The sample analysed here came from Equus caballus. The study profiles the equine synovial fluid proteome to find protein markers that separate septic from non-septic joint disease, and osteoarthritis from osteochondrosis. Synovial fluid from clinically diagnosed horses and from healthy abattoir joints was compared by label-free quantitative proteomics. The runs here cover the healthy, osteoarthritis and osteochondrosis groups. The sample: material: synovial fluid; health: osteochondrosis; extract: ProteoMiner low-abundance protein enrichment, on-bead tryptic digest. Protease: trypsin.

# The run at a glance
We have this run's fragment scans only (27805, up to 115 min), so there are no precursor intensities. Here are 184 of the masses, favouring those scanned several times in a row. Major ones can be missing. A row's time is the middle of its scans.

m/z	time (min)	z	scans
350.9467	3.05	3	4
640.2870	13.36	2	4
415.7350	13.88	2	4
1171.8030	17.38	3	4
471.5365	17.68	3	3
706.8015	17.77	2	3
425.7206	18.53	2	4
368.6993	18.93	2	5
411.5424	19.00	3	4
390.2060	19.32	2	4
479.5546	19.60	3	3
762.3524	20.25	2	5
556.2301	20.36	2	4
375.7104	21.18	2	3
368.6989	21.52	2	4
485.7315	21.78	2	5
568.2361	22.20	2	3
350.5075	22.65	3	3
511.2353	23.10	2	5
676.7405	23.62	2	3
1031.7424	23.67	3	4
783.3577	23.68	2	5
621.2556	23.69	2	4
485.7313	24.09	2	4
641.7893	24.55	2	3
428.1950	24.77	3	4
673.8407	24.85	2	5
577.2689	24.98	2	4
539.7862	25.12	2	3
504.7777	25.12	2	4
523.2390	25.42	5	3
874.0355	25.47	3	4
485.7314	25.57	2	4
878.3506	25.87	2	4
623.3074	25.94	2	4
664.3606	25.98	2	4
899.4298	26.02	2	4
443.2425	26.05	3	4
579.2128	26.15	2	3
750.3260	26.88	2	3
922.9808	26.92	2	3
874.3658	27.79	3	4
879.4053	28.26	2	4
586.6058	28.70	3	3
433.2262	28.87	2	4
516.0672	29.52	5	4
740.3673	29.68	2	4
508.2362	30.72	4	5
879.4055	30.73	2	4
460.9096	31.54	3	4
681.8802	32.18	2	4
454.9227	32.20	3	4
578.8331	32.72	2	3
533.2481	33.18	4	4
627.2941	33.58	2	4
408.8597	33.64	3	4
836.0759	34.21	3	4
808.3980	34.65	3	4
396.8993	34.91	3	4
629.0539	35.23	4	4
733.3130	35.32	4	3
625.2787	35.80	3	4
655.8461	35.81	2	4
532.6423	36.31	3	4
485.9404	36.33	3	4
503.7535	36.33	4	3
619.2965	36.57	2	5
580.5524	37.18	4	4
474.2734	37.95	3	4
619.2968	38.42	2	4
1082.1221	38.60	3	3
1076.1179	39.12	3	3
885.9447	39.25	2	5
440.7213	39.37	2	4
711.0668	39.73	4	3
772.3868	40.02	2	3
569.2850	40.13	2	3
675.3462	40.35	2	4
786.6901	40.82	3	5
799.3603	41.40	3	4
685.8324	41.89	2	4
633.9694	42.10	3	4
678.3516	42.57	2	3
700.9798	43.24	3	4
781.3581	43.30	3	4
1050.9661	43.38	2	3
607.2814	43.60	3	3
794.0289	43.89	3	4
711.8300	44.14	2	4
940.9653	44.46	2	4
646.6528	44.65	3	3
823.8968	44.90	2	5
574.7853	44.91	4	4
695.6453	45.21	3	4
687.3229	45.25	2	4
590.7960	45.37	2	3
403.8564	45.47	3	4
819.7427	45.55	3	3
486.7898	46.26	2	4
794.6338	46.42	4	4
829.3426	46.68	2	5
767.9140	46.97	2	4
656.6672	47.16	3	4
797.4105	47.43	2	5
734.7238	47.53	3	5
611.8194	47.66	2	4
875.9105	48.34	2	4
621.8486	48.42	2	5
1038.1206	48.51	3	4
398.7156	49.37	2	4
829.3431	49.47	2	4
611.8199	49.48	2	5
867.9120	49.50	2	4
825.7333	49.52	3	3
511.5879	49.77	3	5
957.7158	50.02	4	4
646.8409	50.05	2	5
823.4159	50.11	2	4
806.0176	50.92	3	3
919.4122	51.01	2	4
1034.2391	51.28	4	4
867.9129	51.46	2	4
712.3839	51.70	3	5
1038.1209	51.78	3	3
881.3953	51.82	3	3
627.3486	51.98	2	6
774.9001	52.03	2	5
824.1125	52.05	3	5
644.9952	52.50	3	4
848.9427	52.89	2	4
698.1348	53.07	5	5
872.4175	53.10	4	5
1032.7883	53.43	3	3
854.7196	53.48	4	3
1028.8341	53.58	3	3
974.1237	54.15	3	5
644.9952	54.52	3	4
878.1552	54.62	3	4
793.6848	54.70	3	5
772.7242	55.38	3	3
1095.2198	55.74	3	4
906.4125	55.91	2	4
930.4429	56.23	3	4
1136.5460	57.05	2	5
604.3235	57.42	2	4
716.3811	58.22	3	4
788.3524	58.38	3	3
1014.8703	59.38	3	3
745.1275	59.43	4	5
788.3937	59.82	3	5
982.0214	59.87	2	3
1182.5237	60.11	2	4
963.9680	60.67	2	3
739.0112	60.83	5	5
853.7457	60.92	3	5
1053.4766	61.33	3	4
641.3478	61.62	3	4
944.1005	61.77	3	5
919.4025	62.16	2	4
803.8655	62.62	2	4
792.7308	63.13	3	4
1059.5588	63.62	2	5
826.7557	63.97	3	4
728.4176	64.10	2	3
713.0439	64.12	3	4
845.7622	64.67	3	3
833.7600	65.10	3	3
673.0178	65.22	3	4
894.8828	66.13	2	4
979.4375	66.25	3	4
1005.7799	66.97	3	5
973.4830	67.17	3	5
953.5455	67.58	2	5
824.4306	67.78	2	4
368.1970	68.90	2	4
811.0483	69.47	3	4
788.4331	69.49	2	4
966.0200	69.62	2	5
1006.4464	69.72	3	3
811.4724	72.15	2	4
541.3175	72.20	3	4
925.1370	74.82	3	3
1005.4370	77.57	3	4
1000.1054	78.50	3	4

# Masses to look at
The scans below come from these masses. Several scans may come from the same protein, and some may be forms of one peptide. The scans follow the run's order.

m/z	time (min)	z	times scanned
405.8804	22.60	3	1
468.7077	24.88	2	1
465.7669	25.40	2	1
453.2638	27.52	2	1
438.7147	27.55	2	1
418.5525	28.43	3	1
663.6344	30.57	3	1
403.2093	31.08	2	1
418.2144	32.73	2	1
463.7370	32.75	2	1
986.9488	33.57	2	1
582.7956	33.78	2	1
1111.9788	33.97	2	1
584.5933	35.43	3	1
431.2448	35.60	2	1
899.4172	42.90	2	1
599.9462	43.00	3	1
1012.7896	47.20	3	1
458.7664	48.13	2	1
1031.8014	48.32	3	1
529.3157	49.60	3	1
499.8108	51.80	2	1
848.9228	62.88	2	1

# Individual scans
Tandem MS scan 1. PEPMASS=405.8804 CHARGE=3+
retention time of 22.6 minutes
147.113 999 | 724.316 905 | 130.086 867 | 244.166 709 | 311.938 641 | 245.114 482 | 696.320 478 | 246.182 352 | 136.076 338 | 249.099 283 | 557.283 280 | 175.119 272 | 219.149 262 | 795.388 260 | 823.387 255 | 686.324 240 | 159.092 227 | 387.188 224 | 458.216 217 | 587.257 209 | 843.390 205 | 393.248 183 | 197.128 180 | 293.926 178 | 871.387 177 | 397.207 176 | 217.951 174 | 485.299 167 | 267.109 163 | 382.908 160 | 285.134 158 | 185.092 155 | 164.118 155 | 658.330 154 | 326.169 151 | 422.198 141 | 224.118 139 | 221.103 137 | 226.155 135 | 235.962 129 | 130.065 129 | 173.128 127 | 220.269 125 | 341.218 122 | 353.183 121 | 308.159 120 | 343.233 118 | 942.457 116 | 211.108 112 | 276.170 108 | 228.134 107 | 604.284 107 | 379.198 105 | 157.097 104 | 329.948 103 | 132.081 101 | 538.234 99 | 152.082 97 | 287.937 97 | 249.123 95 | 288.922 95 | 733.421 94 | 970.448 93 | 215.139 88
Possible sequences:
#1 VWRDEHFVK: confident, 99%
Fragment annotation:
y1-NH3 130.086
y1 147.113
Imm-W 159.092
y3++ 197.128
y2 246.182
y3 393.248
int(WRD) 458.216
int(RDEH) 538.234
b4 557.283
int(WRDE) 587.257
a5 658.330
b5 686.324
a6 795.388
b6 823.387
a7 942.457
b7 970.448

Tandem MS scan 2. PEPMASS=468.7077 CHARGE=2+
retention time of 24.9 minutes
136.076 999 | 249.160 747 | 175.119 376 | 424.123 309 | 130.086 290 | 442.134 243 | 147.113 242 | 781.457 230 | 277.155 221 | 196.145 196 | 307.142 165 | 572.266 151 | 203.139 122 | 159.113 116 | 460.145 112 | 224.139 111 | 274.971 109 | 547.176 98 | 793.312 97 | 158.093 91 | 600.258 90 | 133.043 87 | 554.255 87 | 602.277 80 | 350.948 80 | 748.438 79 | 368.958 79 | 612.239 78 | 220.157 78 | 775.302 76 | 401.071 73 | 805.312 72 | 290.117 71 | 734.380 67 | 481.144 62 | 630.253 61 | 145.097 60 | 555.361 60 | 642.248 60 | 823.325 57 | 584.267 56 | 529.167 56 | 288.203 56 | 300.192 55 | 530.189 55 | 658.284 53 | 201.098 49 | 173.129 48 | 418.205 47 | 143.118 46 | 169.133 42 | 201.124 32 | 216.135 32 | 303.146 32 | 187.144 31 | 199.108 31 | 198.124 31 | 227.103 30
Possible sequences:
#1 IYLSEC(+57.02)K with an aluminium ion in place of three protons (+23.958 Da); the site is not settled: fairly confident, 90%
Fragment annotation:
y1-NH3 130.086
Imm-C(cam) 133.043
Imm-Y 136.076
y1 147.113
int(LS-CO) 173.129
int(LS) 201.124
a2 249.160
b2 277.155
y2-NH3 290.117
y2 307.142
int(SE(+23.96)C(+57.02)) 401.071
y3-H2O 442.134
y3 460.145
y4-H2O 529.167
y4 547.176
y5-H2O 642.248
y6-H2O 805.312
y6 823.325

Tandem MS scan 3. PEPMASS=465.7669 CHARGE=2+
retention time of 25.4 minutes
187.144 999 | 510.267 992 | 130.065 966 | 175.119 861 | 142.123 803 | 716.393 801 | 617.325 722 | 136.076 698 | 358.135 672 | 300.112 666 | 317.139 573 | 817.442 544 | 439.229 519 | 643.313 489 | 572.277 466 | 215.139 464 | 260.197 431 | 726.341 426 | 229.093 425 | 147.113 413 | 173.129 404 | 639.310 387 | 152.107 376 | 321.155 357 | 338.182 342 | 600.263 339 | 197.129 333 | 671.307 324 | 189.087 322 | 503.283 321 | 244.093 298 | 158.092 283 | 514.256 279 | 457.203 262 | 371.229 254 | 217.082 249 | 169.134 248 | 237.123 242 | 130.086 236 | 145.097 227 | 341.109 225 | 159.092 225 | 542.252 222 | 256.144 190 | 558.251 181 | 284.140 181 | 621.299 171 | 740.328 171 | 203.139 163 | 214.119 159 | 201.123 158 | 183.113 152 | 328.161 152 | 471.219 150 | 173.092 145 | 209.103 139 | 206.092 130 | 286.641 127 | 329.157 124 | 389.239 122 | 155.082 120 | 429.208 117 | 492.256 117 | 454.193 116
Possible sequences:
#1 LTVNNELK: confident, 99%
Fragment annotation:
y1-NH3 130.086
y1 147.113
a2 187.144
b2-H2O 197.129
b2 215.139
y2 260.197
int(VNN) 328.161
int(NNE) 358.135
y3-H2O 371.229
y3 389.239
int(TVNN) 429.208
int(VNNE) 457.203
int(NNEL) 471.219
y4 503.283
y5 617.325
y6 716.393
y7 817.442
Further peaks fit a co-eluting peptide: C(+57.02)RPWASEATYR (3+), giving y1 175.119, b2 317.139, y2 338.182, y3 439.229, y4 510.267, y5 639.310, b5 671.307, y6 726.341

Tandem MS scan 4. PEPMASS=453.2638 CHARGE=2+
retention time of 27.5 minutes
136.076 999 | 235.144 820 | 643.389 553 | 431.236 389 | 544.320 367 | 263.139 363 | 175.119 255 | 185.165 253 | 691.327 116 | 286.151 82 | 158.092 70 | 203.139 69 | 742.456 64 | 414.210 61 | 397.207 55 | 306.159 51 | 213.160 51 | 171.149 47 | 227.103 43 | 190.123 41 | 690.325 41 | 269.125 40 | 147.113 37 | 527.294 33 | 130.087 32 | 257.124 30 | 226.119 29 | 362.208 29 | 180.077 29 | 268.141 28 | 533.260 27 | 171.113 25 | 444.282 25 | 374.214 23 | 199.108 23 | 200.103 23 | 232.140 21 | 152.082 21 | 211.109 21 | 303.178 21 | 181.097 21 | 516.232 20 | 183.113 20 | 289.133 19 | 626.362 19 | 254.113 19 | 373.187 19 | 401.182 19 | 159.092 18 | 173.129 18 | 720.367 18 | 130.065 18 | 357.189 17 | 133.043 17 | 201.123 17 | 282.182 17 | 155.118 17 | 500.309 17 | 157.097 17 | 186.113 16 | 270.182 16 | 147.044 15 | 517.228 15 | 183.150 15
Possible sequences:
#1 YVVIGAQR: confident, 99%
Fragment annotation:
Imm-Y 136.076
y1-NH3 158.092
int(IG) 171.113
y1 175.119
int(VI-CO) 185.165
int(AQ) 200.103
int(VI) 213.160
a2 235.144
int(GAQ) 257.124
b2 263.139
int(VIG) 270.182
y2-NH3 286.151
y2 303.178
y3-NH3 357.189
b3 362.208
y3 374.214
y4-NH3 414.210
y4 431.236
y5-NH3 527.294
y5 544.320
y6-NH3 626.362
y6 643.389
y7 742.456

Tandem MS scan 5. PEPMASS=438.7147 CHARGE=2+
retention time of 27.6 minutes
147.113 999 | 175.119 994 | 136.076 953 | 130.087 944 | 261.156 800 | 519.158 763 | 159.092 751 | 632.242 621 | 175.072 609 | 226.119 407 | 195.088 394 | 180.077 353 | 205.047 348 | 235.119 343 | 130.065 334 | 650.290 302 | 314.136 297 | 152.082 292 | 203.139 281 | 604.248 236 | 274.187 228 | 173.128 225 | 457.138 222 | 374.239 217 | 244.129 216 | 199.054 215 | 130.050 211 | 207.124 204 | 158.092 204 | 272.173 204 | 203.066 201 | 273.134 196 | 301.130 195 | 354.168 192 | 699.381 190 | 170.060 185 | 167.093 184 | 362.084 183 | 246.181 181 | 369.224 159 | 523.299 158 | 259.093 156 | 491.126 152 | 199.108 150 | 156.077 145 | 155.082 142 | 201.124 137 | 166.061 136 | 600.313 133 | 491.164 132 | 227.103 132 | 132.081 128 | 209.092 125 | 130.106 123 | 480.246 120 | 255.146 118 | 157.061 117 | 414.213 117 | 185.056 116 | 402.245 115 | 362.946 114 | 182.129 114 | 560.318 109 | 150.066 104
Possible sequences:
#1 DSNWINK: fairly confident, 95%
Fragment annotation:
y1-NH3 130.087
y1 147.113
Imm-W 159.092
a2 175.072
b2-H2O 185.056
b2 203.066
y2-NH3 244.129
y2 261.156
y3 374.239
int(NWI) 414.213
y4 560.318

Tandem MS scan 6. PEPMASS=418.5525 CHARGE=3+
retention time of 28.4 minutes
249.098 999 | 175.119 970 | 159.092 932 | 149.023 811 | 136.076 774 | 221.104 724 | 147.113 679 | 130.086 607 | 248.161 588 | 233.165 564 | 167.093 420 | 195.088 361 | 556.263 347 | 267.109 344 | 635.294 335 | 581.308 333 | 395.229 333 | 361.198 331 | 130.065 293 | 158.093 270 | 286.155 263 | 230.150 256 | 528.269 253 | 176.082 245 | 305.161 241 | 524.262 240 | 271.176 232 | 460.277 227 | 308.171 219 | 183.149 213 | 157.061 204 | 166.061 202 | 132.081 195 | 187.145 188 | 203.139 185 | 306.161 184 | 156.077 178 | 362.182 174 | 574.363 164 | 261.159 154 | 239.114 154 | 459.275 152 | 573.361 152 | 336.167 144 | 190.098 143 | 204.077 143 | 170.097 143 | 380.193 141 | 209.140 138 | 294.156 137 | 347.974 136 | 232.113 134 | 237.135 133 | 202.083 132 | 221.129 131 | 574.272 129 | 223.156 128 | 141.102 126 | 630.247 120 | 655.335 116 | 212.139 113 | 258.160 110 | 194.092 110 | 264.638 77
Possible sequences:
#1 EHIGHVWFTK: confident, 99%
Fragment annotation:
y1-NH3 130.086
y1 147.113
Imm-W 159.092
y2-H2O 230.150
a2 239.114
y2 248.161
b2-H2O 249.098
b2 267.109
int(GHV) 294.156
int(HIG) 308.171
b3-H2O 362.182
b3 380.193
y3 395.229
b5-H2O 556.263
b5 574.272
y4 581.308
b6-H2O 655.335

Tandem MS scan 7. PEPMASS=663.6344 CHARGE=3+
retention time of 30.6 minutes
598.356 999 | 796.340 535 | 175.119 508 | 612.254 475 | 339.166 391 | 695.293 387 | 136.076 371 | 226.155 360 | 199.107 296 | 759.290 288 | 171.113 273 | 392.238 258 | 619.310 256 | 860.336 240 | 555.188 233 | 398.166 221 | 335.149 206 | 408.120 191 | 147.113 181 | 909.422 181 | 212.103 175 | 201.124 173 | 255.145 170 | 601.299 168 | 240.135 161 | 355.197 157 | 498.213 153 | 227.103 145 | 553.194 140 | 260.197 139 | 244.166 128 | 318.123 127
Possible sequences:
#1 TPEKYPNADLTM(+15.99)NYC(+57.02)R: confident, 99%
Fragment annotation:
Imm-Y 136.076
a2 171.113
y1 175.119
b2 199.107
y2-NH3 318.123
y2 335.149
int(PEK) 355.197
int(PNAD) 398.166
y3 498.213
b5-H2O 601.299
y4 612.254
b5 619.310
y5-CH4SO 695.293
y5 759.290
y6-CH4SO 796.340
y6 860.336
y7-CH4SO 909.422

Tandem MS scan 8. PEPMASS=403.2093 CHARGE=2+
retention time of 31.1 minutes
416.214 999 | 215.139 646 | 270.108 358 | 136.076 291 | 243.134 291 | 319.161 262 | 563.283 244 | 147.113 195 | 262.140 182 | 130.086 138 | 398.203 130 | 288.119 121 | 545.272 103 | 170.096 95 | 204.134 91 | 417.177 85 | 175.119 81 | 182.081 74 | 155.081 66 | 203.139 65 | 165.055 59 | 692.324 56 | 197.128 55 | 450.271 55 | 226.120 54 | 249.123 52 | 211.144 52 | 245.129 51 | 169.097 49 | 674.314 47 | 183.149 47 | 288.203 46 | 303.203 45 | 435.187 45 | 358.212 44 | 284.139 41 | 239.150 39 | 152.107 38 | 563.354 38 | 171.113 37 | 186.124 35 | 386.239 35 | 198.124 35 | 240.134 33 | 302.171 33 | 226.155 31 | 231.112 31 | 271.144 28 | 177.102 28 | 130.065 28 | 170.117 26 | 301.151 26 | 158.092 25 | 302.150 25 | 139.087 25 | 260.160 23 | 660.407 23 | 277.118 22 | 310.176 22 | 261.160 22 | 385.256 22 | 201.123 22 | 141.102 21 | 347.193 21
Possible sequences:
#1 LEFPGDK: confident, 99%
Fragment annotation:
y1-NH3 130.086
y1 147.113
int(PG) 155.081
a2 215.139
b2 243.134
int(FP) 245.129
int(EF-CO) 249.123
y2 262.140
int(PGD) 270.108
int(EF) 277.118
y3-H2O 301.151
int(FPG) 302.150
y3 319.161
y4-H2O 398.203
y4 416.214
int(FPGD) 417.177
y5-H2O 545.272
y5 563.283
y6-H2O 674.314
y6 692.324

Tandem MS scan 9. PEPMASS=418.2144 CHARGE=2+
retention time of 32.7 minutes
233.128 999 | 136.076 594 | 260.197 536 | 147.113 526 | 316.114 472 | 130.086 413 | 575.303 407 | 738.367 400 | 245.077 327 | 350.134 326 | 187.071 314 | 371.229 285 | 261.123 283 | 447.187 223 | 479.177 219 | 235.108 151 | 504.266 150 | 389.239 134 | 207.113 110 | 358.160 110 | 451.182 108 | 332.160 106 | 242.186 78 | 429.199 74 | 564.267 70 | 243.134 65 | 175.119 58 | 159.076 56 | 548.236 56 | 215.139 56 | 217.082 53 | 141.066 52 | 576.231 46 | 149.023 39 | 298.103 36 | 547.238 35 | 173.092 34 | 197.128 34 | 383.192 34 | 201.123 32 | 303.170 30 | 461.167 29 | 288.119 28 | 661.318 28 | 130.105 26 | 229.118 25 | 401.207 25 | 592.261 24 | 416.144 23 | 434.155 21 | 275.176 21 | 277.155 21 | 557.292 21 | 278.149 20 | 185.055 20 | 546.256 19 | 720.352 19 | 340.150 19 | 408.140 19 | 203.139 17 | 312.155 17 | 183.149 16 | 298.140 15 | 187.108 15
Possible sequences:
#1 YPAEDIK: tentative, 50%
#2 YPADEIK: doubtful, 25%
#3 PYAEDIK: doubtful, 10%
Fragment annotation (top candidate):
y1-NH3 130.086
Imm-Y 136.076
y1 147.113
int(DI-CO) 201.123
int(ED-CO) 217.082
int(DI) 229.118
a2 233.128
y2-H2O 242.186
int(ED) 245.077
y2 260.197
b2 261.123
int(AED-H2O) 298.103
int(PAE) 298.140
int(AED) 316.114
b3 332.160
int(EDI-H2O) 340.150
int(EDI) 358.160
int(AEDI) 429.199
y4 504.266
a5 548.236
y5-H2O 557.292
y5 575.303
b5 576.231

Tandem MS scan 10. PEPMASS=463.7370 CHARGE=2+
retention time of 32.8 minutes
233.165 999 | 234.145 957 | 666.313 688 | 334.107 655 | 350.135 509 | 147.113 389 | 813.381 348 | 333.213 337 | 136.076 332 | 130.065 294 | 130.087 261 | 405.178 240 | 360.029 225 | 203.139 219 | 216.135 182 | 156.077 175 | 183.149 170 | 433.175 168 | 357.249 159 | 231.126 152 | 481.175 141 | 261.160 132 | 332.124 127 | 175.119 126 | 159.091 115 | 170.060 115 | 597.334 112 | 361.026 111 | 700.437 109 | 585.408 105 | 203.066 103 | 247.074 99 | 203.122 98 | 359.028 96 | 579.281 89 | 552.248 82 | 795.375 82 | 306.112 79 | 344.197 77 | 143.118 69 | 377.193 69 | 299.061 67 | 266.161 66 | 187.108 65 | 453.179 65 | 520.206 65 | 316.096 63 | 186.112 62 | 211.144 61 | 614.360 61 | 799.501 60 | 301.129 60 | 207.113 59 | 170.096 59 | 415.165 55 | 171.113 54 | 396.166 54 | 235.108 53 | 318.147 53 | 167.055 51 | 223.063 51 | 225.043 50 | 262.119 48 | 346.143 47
Possible sequences:
#1 IFSDMVSK: confident, 99%
Fragment annotation:
y1-NH3 130.087
y1 147.113
int(VS) 187.108
int(SD) 203.066
int(FS-CO) 207.113
y2-H2O 216.135
a2 233.165
y2 234.145
int(FS) 235.108
int(DM) 247.074
b2 261.160
int(SDM-H2O) 316.096
int(MVS) 318.147
int(FSD-H2O) 332.124
y3 333.213
int(SDM) 334.107
int(DMV) 346.143
int(FSD) 350.135
int(SDMV) 433.175
int(FSDM) 481.175
y5 579.281
y6 666.313
y7-H2O 795.375
y7 813.381

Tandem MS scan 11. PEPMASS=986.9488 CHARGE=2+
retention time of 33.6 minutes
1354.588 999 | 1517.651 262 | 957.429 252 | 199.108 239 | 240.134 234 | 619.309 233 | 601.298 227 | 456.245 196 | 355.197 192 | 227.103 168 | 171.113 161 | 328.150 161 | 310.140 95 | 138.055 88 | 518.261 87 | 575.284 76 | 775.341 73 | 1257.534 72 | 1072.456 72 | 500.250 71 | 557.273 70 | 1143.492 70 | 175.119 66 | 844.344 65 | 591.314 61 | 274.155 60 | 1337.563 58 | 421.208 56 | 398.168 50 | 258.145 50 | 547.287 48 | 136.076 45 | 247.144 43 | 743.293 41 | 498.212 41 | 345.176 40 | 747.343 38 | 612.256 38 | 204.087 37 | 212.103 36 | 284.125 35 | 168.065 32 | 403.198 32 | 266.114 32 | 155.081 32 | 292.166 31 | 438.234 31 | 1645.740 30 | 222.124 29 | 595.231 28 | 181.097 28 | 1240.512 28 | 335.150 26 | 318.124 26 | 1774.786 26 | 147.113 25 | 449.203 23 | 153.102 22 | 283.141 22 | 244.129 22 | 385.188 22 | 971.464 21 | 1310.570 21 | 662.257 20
Compared with scan 7, this peptide measures about 16.00 Da lighter. The peaks in common include that scan's b2, b5, y1, y2, y3 and y4. Shifted by that mass: scan 7's y5 to 743.293, y6 to 844.344.
Possible sequences:
#1 TPEKYPNADLTMNYC(+57.02)R: confident, 99%
Fragment annotation:
Imm-Y 136.076
a2 171.113
y1 175.119
b2-H2O 181.097
b2 199.108
int(PN) 212.103
int(PE) 227.103
int(EK-H2O) 240.134
int(EK) 258.145
int(PNA) 283.141
int(KY) 292.166
b3-H2O 310.140
y2-NH3 318.124
b3 328.150
y2 335.150
int(PEK) 355.197
int(PNAD) 398.168
int(EKY-H2O) 403.198
int(EKY) 421.208
b4-H2O 438.234
b4 456.245
y3 498.212
int(PEKY) 518.261
a5 591.314
y4-NH3 595.231
b5-H2O 601.298
y4 612.256
b5 619.309
y5 743.293
y6 844.344
y7 957.429
y8 1072.456
y9 1143.492
y10-NH3 1240.512
y10 1257.534
y11-NH3 1337.563
y11 1354.588
y12 1517.651
y13 1645.740
y14 1774.786

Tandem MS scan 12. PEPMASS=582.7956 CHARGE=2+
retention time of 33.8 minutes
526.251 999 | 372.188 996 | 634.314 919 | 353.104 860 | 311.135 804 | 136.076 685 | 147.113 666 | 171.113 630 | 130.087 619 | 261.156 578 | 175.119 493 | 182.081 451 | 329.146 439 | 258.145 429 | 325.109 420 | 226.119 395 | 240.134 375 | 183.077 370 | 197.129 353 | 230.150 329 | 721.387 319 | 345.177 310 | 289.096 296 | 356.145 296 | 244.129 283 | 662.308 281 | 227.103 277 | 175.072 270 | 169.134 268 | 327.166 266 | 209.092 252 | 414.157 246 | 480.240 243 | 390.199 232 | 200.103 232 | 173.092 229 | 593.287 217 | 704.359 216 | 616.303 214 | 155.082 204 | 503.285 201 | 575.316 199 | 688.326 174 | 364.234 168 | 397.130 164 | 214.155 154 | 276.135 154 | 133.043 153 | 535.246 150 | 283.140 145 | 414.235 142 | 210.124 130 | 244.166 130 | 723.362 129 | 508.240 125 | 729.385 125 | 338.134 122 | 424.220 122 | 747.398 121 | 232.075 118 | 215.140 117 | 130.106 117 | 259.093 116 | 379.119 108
Possible sequences:
#1 EAQLPVIENK, carrying an aluminium ion in place of three protons (+23.958 Da) at an undetermined site: fairly confident, 90%
Fragment annotation:
y1-NH3 130.087
y1 147.113
y2-NH3 244.129
y2 261.156
a3 325.109
b3 353.104
y3-H2O 372.188
y3 390.199
y4 503.285
a6 634.314
b6 662.308

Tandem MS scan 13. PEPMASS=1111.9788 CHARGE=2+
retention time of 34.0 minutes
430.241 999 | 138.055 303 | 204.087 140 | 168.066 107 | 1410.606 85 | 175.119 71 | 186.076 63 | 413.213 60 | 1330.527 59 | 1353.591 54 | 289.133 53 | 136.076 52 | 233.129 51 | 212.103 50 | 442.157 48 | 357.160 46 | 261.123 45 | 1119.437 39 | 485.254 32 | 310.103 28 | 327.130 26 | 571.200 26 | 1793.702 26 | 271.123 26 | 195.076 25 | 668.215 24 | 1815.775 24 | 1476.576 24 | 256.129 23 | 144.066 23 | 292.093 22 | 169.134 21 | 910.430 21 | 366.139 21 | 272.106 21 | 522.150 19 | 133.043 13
Possible sequences:
#1 NPDNDEKGPWC(+57.02)YTTDPGTR: fairly confident, 90%
Fragment annotation:
Imm-C(cam) 133.043
Imm-Y 136.076
y1 175.119
b2-NH3 195.076
b2 212.103
int(PGT) 256.129
b3-NH3 310.103
b3 327.130
y4-NH3 413.213
y4 430.241
int(PDND) 442.157
int(PDNDE) 571.200
b6-NH3 668.215
y8 910.430
y11 1353.591
y12 1410.606
b12 1476.576
b15 1793.702

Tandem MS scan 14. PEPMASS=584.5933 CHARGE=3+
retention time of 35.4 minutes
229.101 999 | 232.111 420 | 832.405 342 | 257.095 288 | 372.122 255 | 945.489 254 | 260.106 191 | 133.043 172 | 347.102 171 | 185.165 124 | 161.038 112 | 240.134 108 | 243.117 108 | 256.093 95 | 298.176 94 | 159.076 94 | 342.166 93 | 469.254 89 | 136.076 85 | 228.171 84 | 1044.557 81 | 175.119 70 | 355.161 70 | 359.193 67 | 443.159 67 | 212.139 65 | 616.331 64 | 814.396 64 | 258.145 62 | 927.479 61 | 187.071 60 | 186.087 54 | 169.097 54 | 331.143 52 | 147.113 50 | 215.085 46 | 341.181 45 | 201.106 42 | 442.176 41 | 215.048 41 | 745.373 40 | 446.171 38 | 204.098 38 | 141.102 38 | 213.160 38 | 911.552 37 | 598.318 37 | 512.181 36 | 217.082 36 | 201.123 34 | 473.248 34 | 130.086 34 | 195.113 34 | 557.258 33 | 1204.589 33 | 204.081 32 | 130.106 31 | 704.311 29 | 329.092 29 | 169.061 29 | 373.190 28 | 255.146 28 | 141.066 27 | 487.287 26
Possible sequences:
#1 EKM(+15.99)FC(+57.02)HASKPEDEK: doubtful, 25%
Fragment annotation:
y1-NH3 130.086
Imm-C(cam) 133.043
y1 147.113
b2-H2O 240.134
b2 258.145
b3-CH4SO 341.181
y6++ 373.190
y6 745.373
y7-H2O 814.396
y7 832.405

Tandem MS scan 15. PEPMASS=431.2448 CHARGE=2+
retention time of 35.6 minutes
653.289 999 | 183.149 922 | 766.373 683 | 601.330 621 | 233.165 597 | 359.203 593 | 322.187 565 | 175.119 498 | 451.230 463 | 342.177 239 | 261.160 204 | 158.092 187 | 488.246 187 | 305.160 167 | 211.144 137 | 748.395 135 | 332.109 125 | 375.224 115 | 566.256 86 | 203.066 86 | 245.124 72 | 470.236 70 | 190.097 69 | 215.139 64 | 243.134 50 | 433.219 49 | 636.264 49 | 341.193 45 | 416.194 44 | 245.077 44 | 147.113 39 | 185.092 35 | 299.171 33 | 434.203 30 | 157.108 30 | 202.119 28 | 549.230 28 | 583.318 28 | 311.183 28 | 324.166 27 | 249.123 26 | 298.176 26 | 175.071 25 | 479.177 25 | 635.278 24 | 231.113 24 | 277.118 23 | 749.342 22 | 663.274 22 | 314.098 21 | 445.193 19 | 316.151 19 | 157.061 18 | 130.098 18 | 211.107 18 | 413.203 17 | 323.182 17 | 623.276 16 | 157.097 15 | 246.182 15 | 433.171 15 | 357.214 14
Possible sequences:
#1 LFLEPSR: fairly confident, 90%
Fragment annotation:
y1-H2O 157.108
y1-NH3 158.092
y1 175.119
a2 233.165
y2-NH3 245.124
b2 261.160
y3-H2O 341.193
y3-NH3 342.177
y3 359.203
y4-H2O 470.236
y4 488.246
y5-H2O 583.318
y5 601.330
y6 748.395

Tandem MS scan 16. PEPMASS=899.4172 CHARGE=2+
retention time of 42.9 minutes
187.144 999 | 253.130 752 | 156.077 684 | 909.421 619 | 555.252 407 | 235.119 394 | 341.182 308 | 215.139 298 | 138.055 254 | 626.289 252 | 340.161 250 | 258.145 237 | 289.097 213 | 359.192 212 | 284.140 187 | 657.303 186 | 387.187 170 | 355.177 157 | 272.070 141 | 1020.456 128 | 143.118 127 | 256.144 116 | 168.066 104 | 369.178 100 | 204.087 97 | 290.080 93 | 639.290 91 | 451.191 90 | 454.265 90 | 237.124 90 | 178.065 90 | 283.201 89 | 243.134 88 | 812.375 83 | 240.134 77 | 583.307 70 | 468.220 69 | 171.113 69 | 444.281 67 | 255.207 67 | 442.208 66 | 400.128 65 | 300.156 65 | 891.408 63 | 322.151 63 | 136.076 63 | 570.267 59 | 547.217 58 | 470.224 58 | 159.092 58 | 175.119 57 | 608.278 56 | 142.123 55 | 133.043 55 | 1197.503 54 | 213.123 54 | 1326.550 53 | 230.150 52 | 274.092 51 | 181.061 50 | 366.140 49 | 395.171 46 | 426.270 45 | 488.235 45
Possible sequences:
#1 TISGLEC(+57.02)QPWASQSPH: confident, 99%
Fragment annotation:
Imm-C(cam) 133.043
int(GL-CO) 143.118
y1 156.077
Imm-W 159.092
int(GL) 171.113
a2 187.144
b2 215.139
y2-H2O 235.119
int(ISG-H2O) 240.134
int(LE) 243.134
y2 253.130
int(PW-CO) 256.144
int(ISG) 258.145
int(EC(+57.02)-H2O) 272.070
int(PW) 284.140
int(C(+57.02)Q) 289.097
int(EC(+57.02)) 290.080
int(GLE) 300.156
y3-H2O 322.151
y3 340.161
b4-H2O 341.182
int(PWA) 355.177
b4 359.192
int(SGLE) 387.187
int(PWAS) 442.208
y4-NH3 451.191
b5-H2O 454.265
y4 468.220
y5 555.252
int(PWASQ) 570.267
b6-H2O 583.307
y6-H2O 608.278
y6 626.289
int(PWASQS) 657.303
y7 812.375
y8-H2O 891.408
y8 909.421
y9-NH3 1020.456
y10 1197.503
y11 1326.550

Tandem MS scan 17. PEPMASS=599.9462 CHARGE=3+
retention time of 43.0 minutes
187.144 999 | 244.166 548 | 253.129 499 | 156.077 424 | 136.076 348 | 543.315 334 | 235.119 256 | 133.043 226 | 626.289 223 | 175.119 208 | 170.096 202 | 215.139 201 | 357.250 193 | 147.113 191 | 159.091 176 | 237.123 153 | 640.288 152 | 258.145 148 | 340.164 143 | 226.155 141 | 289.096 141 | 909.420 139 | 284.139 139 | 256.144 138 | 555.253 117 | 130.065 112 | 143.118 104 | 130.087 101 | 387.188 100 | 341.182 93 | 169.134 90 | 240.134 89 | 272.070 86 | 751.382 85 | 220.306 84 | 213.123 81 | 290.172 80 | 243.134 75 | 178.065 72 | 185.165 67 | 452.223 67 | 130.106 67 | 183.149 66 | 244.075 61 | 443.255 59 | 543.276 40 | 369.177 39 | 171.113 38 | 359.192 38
The same neutral mass as scan 16, in a different charge state and at about the same time. Recurring here: that scan's b2, b4, y1, y2, y3, y5, y6 and y8.
Possible sequences:
#1 TISGLEC(+57.02)QPWASQSPH: confident, 99%
Fragment annotation:
Imm-C(cam) 133.043
y1 156.077
Imm-W 159.091
a2 187.144
b2 215.139
y2-H2O 235.119
int(ISG-H2O) 240.134
y2 253.129
int(ISG) 258.145
y3 340.164
b4-H2O 341.182
b4 359.192
int(SGLE) 387.188
y5 555.253
y6 626.289
y8 909.420

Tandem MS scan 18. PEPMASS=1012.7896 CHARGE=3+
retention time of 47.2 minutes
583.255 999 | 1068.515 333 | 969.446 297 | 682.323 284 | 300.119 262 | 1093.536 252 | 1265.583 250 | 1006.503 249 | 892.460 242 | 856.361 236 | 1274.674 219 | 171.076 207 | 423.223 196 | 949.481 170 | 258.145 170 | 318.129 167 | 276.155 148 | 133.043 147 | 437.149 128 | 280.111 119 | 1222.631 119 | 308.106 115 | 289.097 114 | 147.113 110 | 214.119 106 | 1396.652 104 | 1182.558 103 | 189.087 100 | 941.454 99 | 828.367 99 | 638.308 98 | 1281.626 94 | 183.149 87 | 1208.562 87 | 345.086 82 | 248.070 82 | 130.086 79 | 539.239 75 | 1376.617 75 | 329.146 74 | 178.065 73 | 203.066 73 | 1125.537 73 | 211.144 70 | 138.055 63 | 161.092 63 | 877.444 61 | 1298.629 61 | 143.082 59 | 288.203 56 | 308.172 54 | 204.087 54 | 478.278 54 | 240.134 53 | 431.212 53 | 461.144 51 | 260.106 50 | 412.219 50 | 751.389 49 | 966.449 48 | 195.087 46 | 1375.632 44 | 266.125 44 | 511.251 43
Possible sequences:
#1 STELC(+57.02)AGHLVGGVDSC(+57.02)QGDSGGPLVC(+57.02)FEK: confident, 99%
Fragment annotation:
y1-NH3 130.086
Imm-C(cam) 133.043
y1 147.113
a2 161.092
b2-H2O 171.076
int(PL-CO) 183.149
b2 189.087
int(GH) 195.087
int(DS) 203.066
int(PL) 211.144
int(VGG) 214.119
int(SC(+57.02)) 248.070
y2-H2O 258.145
int(VC(+57.02)) 260.106
int(AGH) 266.125
y2 276.155
int(C(+57.02)F-CO) 280.111
int(C(+57.02)Q) 289.097
b3-H2O 300.119
int(C(+57.02)F) 308.106
int(GHL) 308.172
b3 318.129
int(GGVD) 329.146
y3 423.223
b4 431.212
int(C(+57.02)FE) 437.149
int(C(+57.02)QGD) 461.144
y4 583.255
y5 682.323
a8 828.367
b8 856.361
y7 892.460
a9 941.454
y8 949.481
b9 969.446
y9 1006.503
b10 1068.515
y10 1093.536
b11 1125.537
b12 1182.558
y11 1208.562
y12 1265.583
b13 1281.626
y13-H2O 1375.632
y13-NH3 1376.617
b14 1396.652

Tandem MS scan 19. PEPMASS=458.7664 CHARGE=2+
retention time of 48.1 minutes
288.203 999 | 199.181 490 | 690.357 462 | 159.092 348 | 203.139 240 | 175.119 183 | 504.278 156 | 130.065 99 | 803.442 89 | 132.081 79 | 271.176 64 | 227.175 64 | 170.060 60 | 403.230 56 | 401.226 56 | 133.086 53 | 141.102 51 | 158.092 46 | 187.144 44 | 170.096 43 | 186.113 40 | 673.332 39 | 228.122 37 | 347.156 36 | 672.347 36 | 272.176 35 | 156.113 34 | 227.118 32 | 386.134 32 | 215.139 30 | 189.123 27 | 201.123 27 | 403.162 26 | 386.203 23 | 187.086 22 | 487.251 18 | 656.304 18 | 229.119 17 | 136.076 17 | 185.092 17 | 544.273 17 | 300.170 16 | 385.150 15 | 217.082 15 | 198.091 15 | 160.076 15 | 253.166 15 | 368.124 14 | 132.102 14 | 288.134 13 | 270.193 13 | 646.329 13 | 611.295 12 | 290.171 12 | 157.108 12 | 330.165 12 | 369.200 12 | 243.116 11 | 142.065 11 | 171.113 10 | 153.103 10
Possible sequences:
#1 LLWTDLR: confident, 99%
Fragment annotation:
y1-H2O 157.108
y1-NH3 158.092
Imm-W 159.092
y1 175.119
a2 199.181
int(DL-CO) 201.123
int(TD) 217.082
b2 227.175
int(DL) 229.119
y2-H2O 270.193
y2-NH3 271.176
int(LW-CO) 272.176
int(WT) 288.134
y2 288.203
int(LW) 300.170
int(TDL) 330.165
int(WTD-H2O) 385.150
y3-NH3 386.203
int(WTD) 403.162
y3 403.230
y4-NH3 487.251
y4 504.278
y5-H2O 672.347
y5-NH3 673.332
y5 690.357
y6 803.442

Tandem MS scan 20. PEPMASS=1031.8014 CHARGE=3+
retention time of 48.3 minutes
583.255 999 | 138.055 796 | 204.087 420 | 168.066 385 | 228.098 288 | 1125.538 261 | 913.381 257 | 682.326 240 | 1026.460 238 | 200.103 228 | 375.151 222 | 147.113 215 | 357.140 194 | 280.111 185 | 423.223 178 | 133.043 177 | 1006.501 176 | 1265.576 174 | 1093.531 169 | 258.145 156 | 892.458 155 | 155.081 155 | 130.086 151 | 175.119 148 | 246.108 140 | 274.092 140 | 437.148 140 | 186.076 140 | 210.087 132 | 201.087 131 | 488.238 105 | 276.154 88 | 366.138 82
Possible sequences:
#1 (+57.02)-STELC(+57.02)AGHLVGGVDSC(+57.02)QGDSGGPLVC(+57.02)FEK: doubtful, 35%
Fragment annotation:
y1-NH3 130.086
Imm-C(cam) 133.043
y1 147.113
int(GP) 155.081
b2-H2O 228.098
b2 246.108
y2-H2O 258.145
y2 276.154
b3-H2O 357.140
b3 375.151
y3 423.223
int(C(+57.02)FE) 437.148
b4 488.238
y4 583.255
y5 682.326
y7 892.458
b8 913.381
y9 1006.501
b9 1026.460
y10 1093.531
b10 1125.538
y12 1265.576

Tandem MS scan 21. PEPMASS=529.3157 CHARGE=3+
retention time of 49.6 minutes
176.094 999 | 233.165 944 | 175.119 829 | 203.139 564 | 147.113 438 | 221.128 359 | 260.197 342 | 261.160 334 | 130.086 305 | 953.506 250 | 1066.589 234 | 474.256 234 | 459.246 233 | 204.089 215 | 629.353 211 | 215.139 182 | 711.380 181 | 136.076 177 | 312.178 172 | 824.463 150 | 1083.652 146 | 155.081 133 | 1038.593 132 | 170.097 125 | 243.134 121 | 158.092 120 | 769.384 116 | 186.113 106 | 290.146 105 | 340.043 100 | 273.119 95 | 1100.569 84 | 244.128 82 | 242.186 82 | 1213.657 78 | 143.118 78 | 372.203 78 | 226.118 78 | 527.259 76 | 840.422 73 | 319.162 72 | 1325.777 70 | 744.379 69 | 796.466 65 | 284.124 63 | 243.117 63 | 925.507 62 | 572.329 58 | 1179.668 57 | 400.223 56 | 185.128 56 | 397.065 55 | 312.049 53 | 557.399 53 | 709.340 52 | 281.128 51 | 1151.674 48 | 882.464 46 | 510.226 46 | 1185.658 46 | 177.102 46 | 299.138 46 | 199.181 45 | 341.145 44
Relative to scan 15, the neutral mass is about 724.45 Da heavier. The peaks in common include that scan's b2. Shifted by that mass: that scan's y3 to 1083.652 (y10 here), y5 to 1325.777 (y12 here).
Possible sequences:
#1 LFLEPSRADIALLK: fairly confident, 90%
Fragment annotation:
y1-NH3 130.086
y1 147.113
a2 233.165
y2-H2O 242.186
y2 260.197
b2 261.160
int(PSRAD) 527.259
y5 557.399
y10 1083.652
a11 1185.658
b11 1213.657
y12 1325.777

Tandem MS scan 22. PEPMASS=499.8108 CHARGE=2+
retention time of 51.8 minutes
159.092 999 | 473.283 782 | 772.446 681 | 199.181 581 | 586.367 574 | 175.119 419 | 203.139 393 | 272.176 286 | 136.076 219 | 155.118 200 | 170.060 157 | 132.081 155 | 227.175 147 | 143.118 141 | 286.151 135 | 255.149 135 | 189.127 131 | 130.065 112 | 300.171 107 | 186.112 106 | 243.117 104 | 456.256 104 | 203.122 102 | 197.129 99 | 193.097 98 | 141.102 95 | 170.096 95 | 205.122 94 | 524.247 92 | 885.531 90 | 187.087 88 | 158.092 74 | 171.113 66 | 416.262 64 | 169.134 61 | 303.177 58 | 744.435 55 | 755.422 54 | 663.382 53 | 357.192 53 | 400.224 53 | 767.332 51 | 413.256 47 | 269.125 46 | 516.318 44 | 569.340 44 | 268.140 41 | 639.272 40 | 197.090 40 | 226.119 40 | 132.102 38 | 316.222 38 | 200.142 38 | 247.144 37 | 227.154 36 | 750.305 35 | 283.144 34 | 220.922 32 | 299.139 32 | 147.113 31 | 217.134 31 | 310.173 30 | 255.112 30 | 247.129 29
Possible sequences:
#1 LLWIGLQR: confident, 99%
Fragment annotation:
int(IG-CO) 143.118
y1-NH3 158.092
Imm-W 159.092
int(IG) 171.113
y1 175.119
a2 199.181
b2 227.175
int(LW-CO) 272.176
y2-NH3 286.151
int(LW) 300.171
y2 303.177
int(WIG) 357.192
b3 413.256
y3 416.262
y4-NH3 456.256
y4 473.283
y5-NH3 569.340
y5 586.367
y6-NH3 755.422
y6 772.446
y7 885.531

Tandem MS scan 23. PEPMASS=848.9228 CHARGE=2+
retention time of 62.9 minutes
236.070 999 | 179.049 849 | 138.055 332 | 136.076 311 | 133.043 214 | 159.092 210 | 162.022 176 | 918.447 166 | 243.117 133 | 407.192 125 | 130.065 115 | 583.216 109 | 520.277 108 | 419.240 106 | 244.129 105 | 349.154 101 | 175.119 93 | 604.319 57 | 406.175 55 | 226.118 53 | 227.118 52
Possible sequences:
#1 DKYILQGVTSWGLGC(+57.02): confident, 99%
Fragment annotation:
Imm-C(cam) 133.043
Imm-Y 136.076
Imm-W 159.092
y1 179.049
b2-H2O 226.118
y2 236.070
b2 244.129
y3 349.154
y4 406.175
b3 407.192
b4 520.277

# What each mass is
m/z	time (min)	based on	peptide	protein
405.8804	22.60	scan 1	VWRDEHFVK	TFRC
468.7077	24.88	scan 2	IYLSEC(+57.02)K with an aluminium ion in place of three protons (+23.958 Da); the site is not settled	PLG
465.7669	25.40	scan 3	LTVNNELK	TFRC
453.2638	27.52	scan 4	YVVIGAQR	TFRC
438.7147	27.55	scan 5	DSNWINK	TFRC
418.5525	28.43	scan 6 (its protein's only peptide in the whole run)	EHIGHVWFTK	Lipocalin/cytosolic fatty-acid binding domain-containing protein (A0A9L0RPN5) (rests on one peptide)
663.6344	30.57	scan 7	TPEKYPNADLTM(+15.99)NYC(+57.02)R	PLG
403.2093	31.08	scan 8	LEFPGDK	TFRC
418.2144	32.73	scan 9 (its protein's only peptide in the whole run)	YPAEDIK (uncertain)	Uncharacterized protein (A0A3Q2H6X4), if the peptide is right (rests on one peptide)
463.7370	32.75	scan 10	IFSDMVSK	TFRC
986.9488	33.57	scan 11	TPEKYPNADLTMNYC(+57.02)R	PLG
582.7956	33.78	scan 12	EAQLPVIENK with an aluminium ion in place of three protons (+23.958 Da) (unlocalised)	PLG
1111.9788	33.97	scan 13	NPDNDEKGPWC(+57.02)YTTDPGTR	PLG
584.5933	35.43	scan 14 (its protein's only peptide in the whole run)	EKM(+15.99)FC(+57.02)HASKPEDEK (only a guess)	AKAP3, if the peptide is right (rests on one peptide)
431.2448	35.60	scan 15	LFLEPSR	PLG
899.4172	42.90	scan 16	TISGLEC(+57.02)QPWASQSPH	PLG
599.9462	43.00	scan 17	TISGLEC(+57.02)QPWASQSPH	PLG
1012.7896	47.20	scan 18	STELC(+57.02)AGHLVGGVDSC(+57.02)QGDSGGPLVC(+57.02)FEK	PLG
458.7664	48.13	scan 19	LLWTDLR	TFRC
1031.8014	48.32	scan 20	(+57.02)-STELC(+57.02)AGHLVGGVDSC(+57.02)QGDSGGPLVC(+57.02)FEK (only a guess)	PLG, if the peptide is right
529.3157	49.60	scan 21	LFLEPSRADIALLK	PLG
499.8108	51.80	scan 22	LLWIGLQR	CD248
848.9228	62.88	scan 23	DKYILQGVTSWGLGC(+57.02)	PLG

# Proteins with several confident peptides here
- Scans 1, 3, 4, 5, 8, 10 and 19: 7 peptides of Transferrin receptor protein 1 (TFRC, Q2V905). These scans cover residues 128-134, 187-195, 372-378, 382-389, 409-416, 439-446 and 532-538 of its 767 residues.
- Scans 2, 7, 11, 12, 13, 15, 16, 17, 18, 21 and 23: 9 peptides of Plasminogen (PLG, A0A9L0SQ87). These scans cover residues 165-171, 221-239, 267-282, 479-494, 725-738, 786-795 and 809-852 of its 878 residues. Scan 20 may belong here too.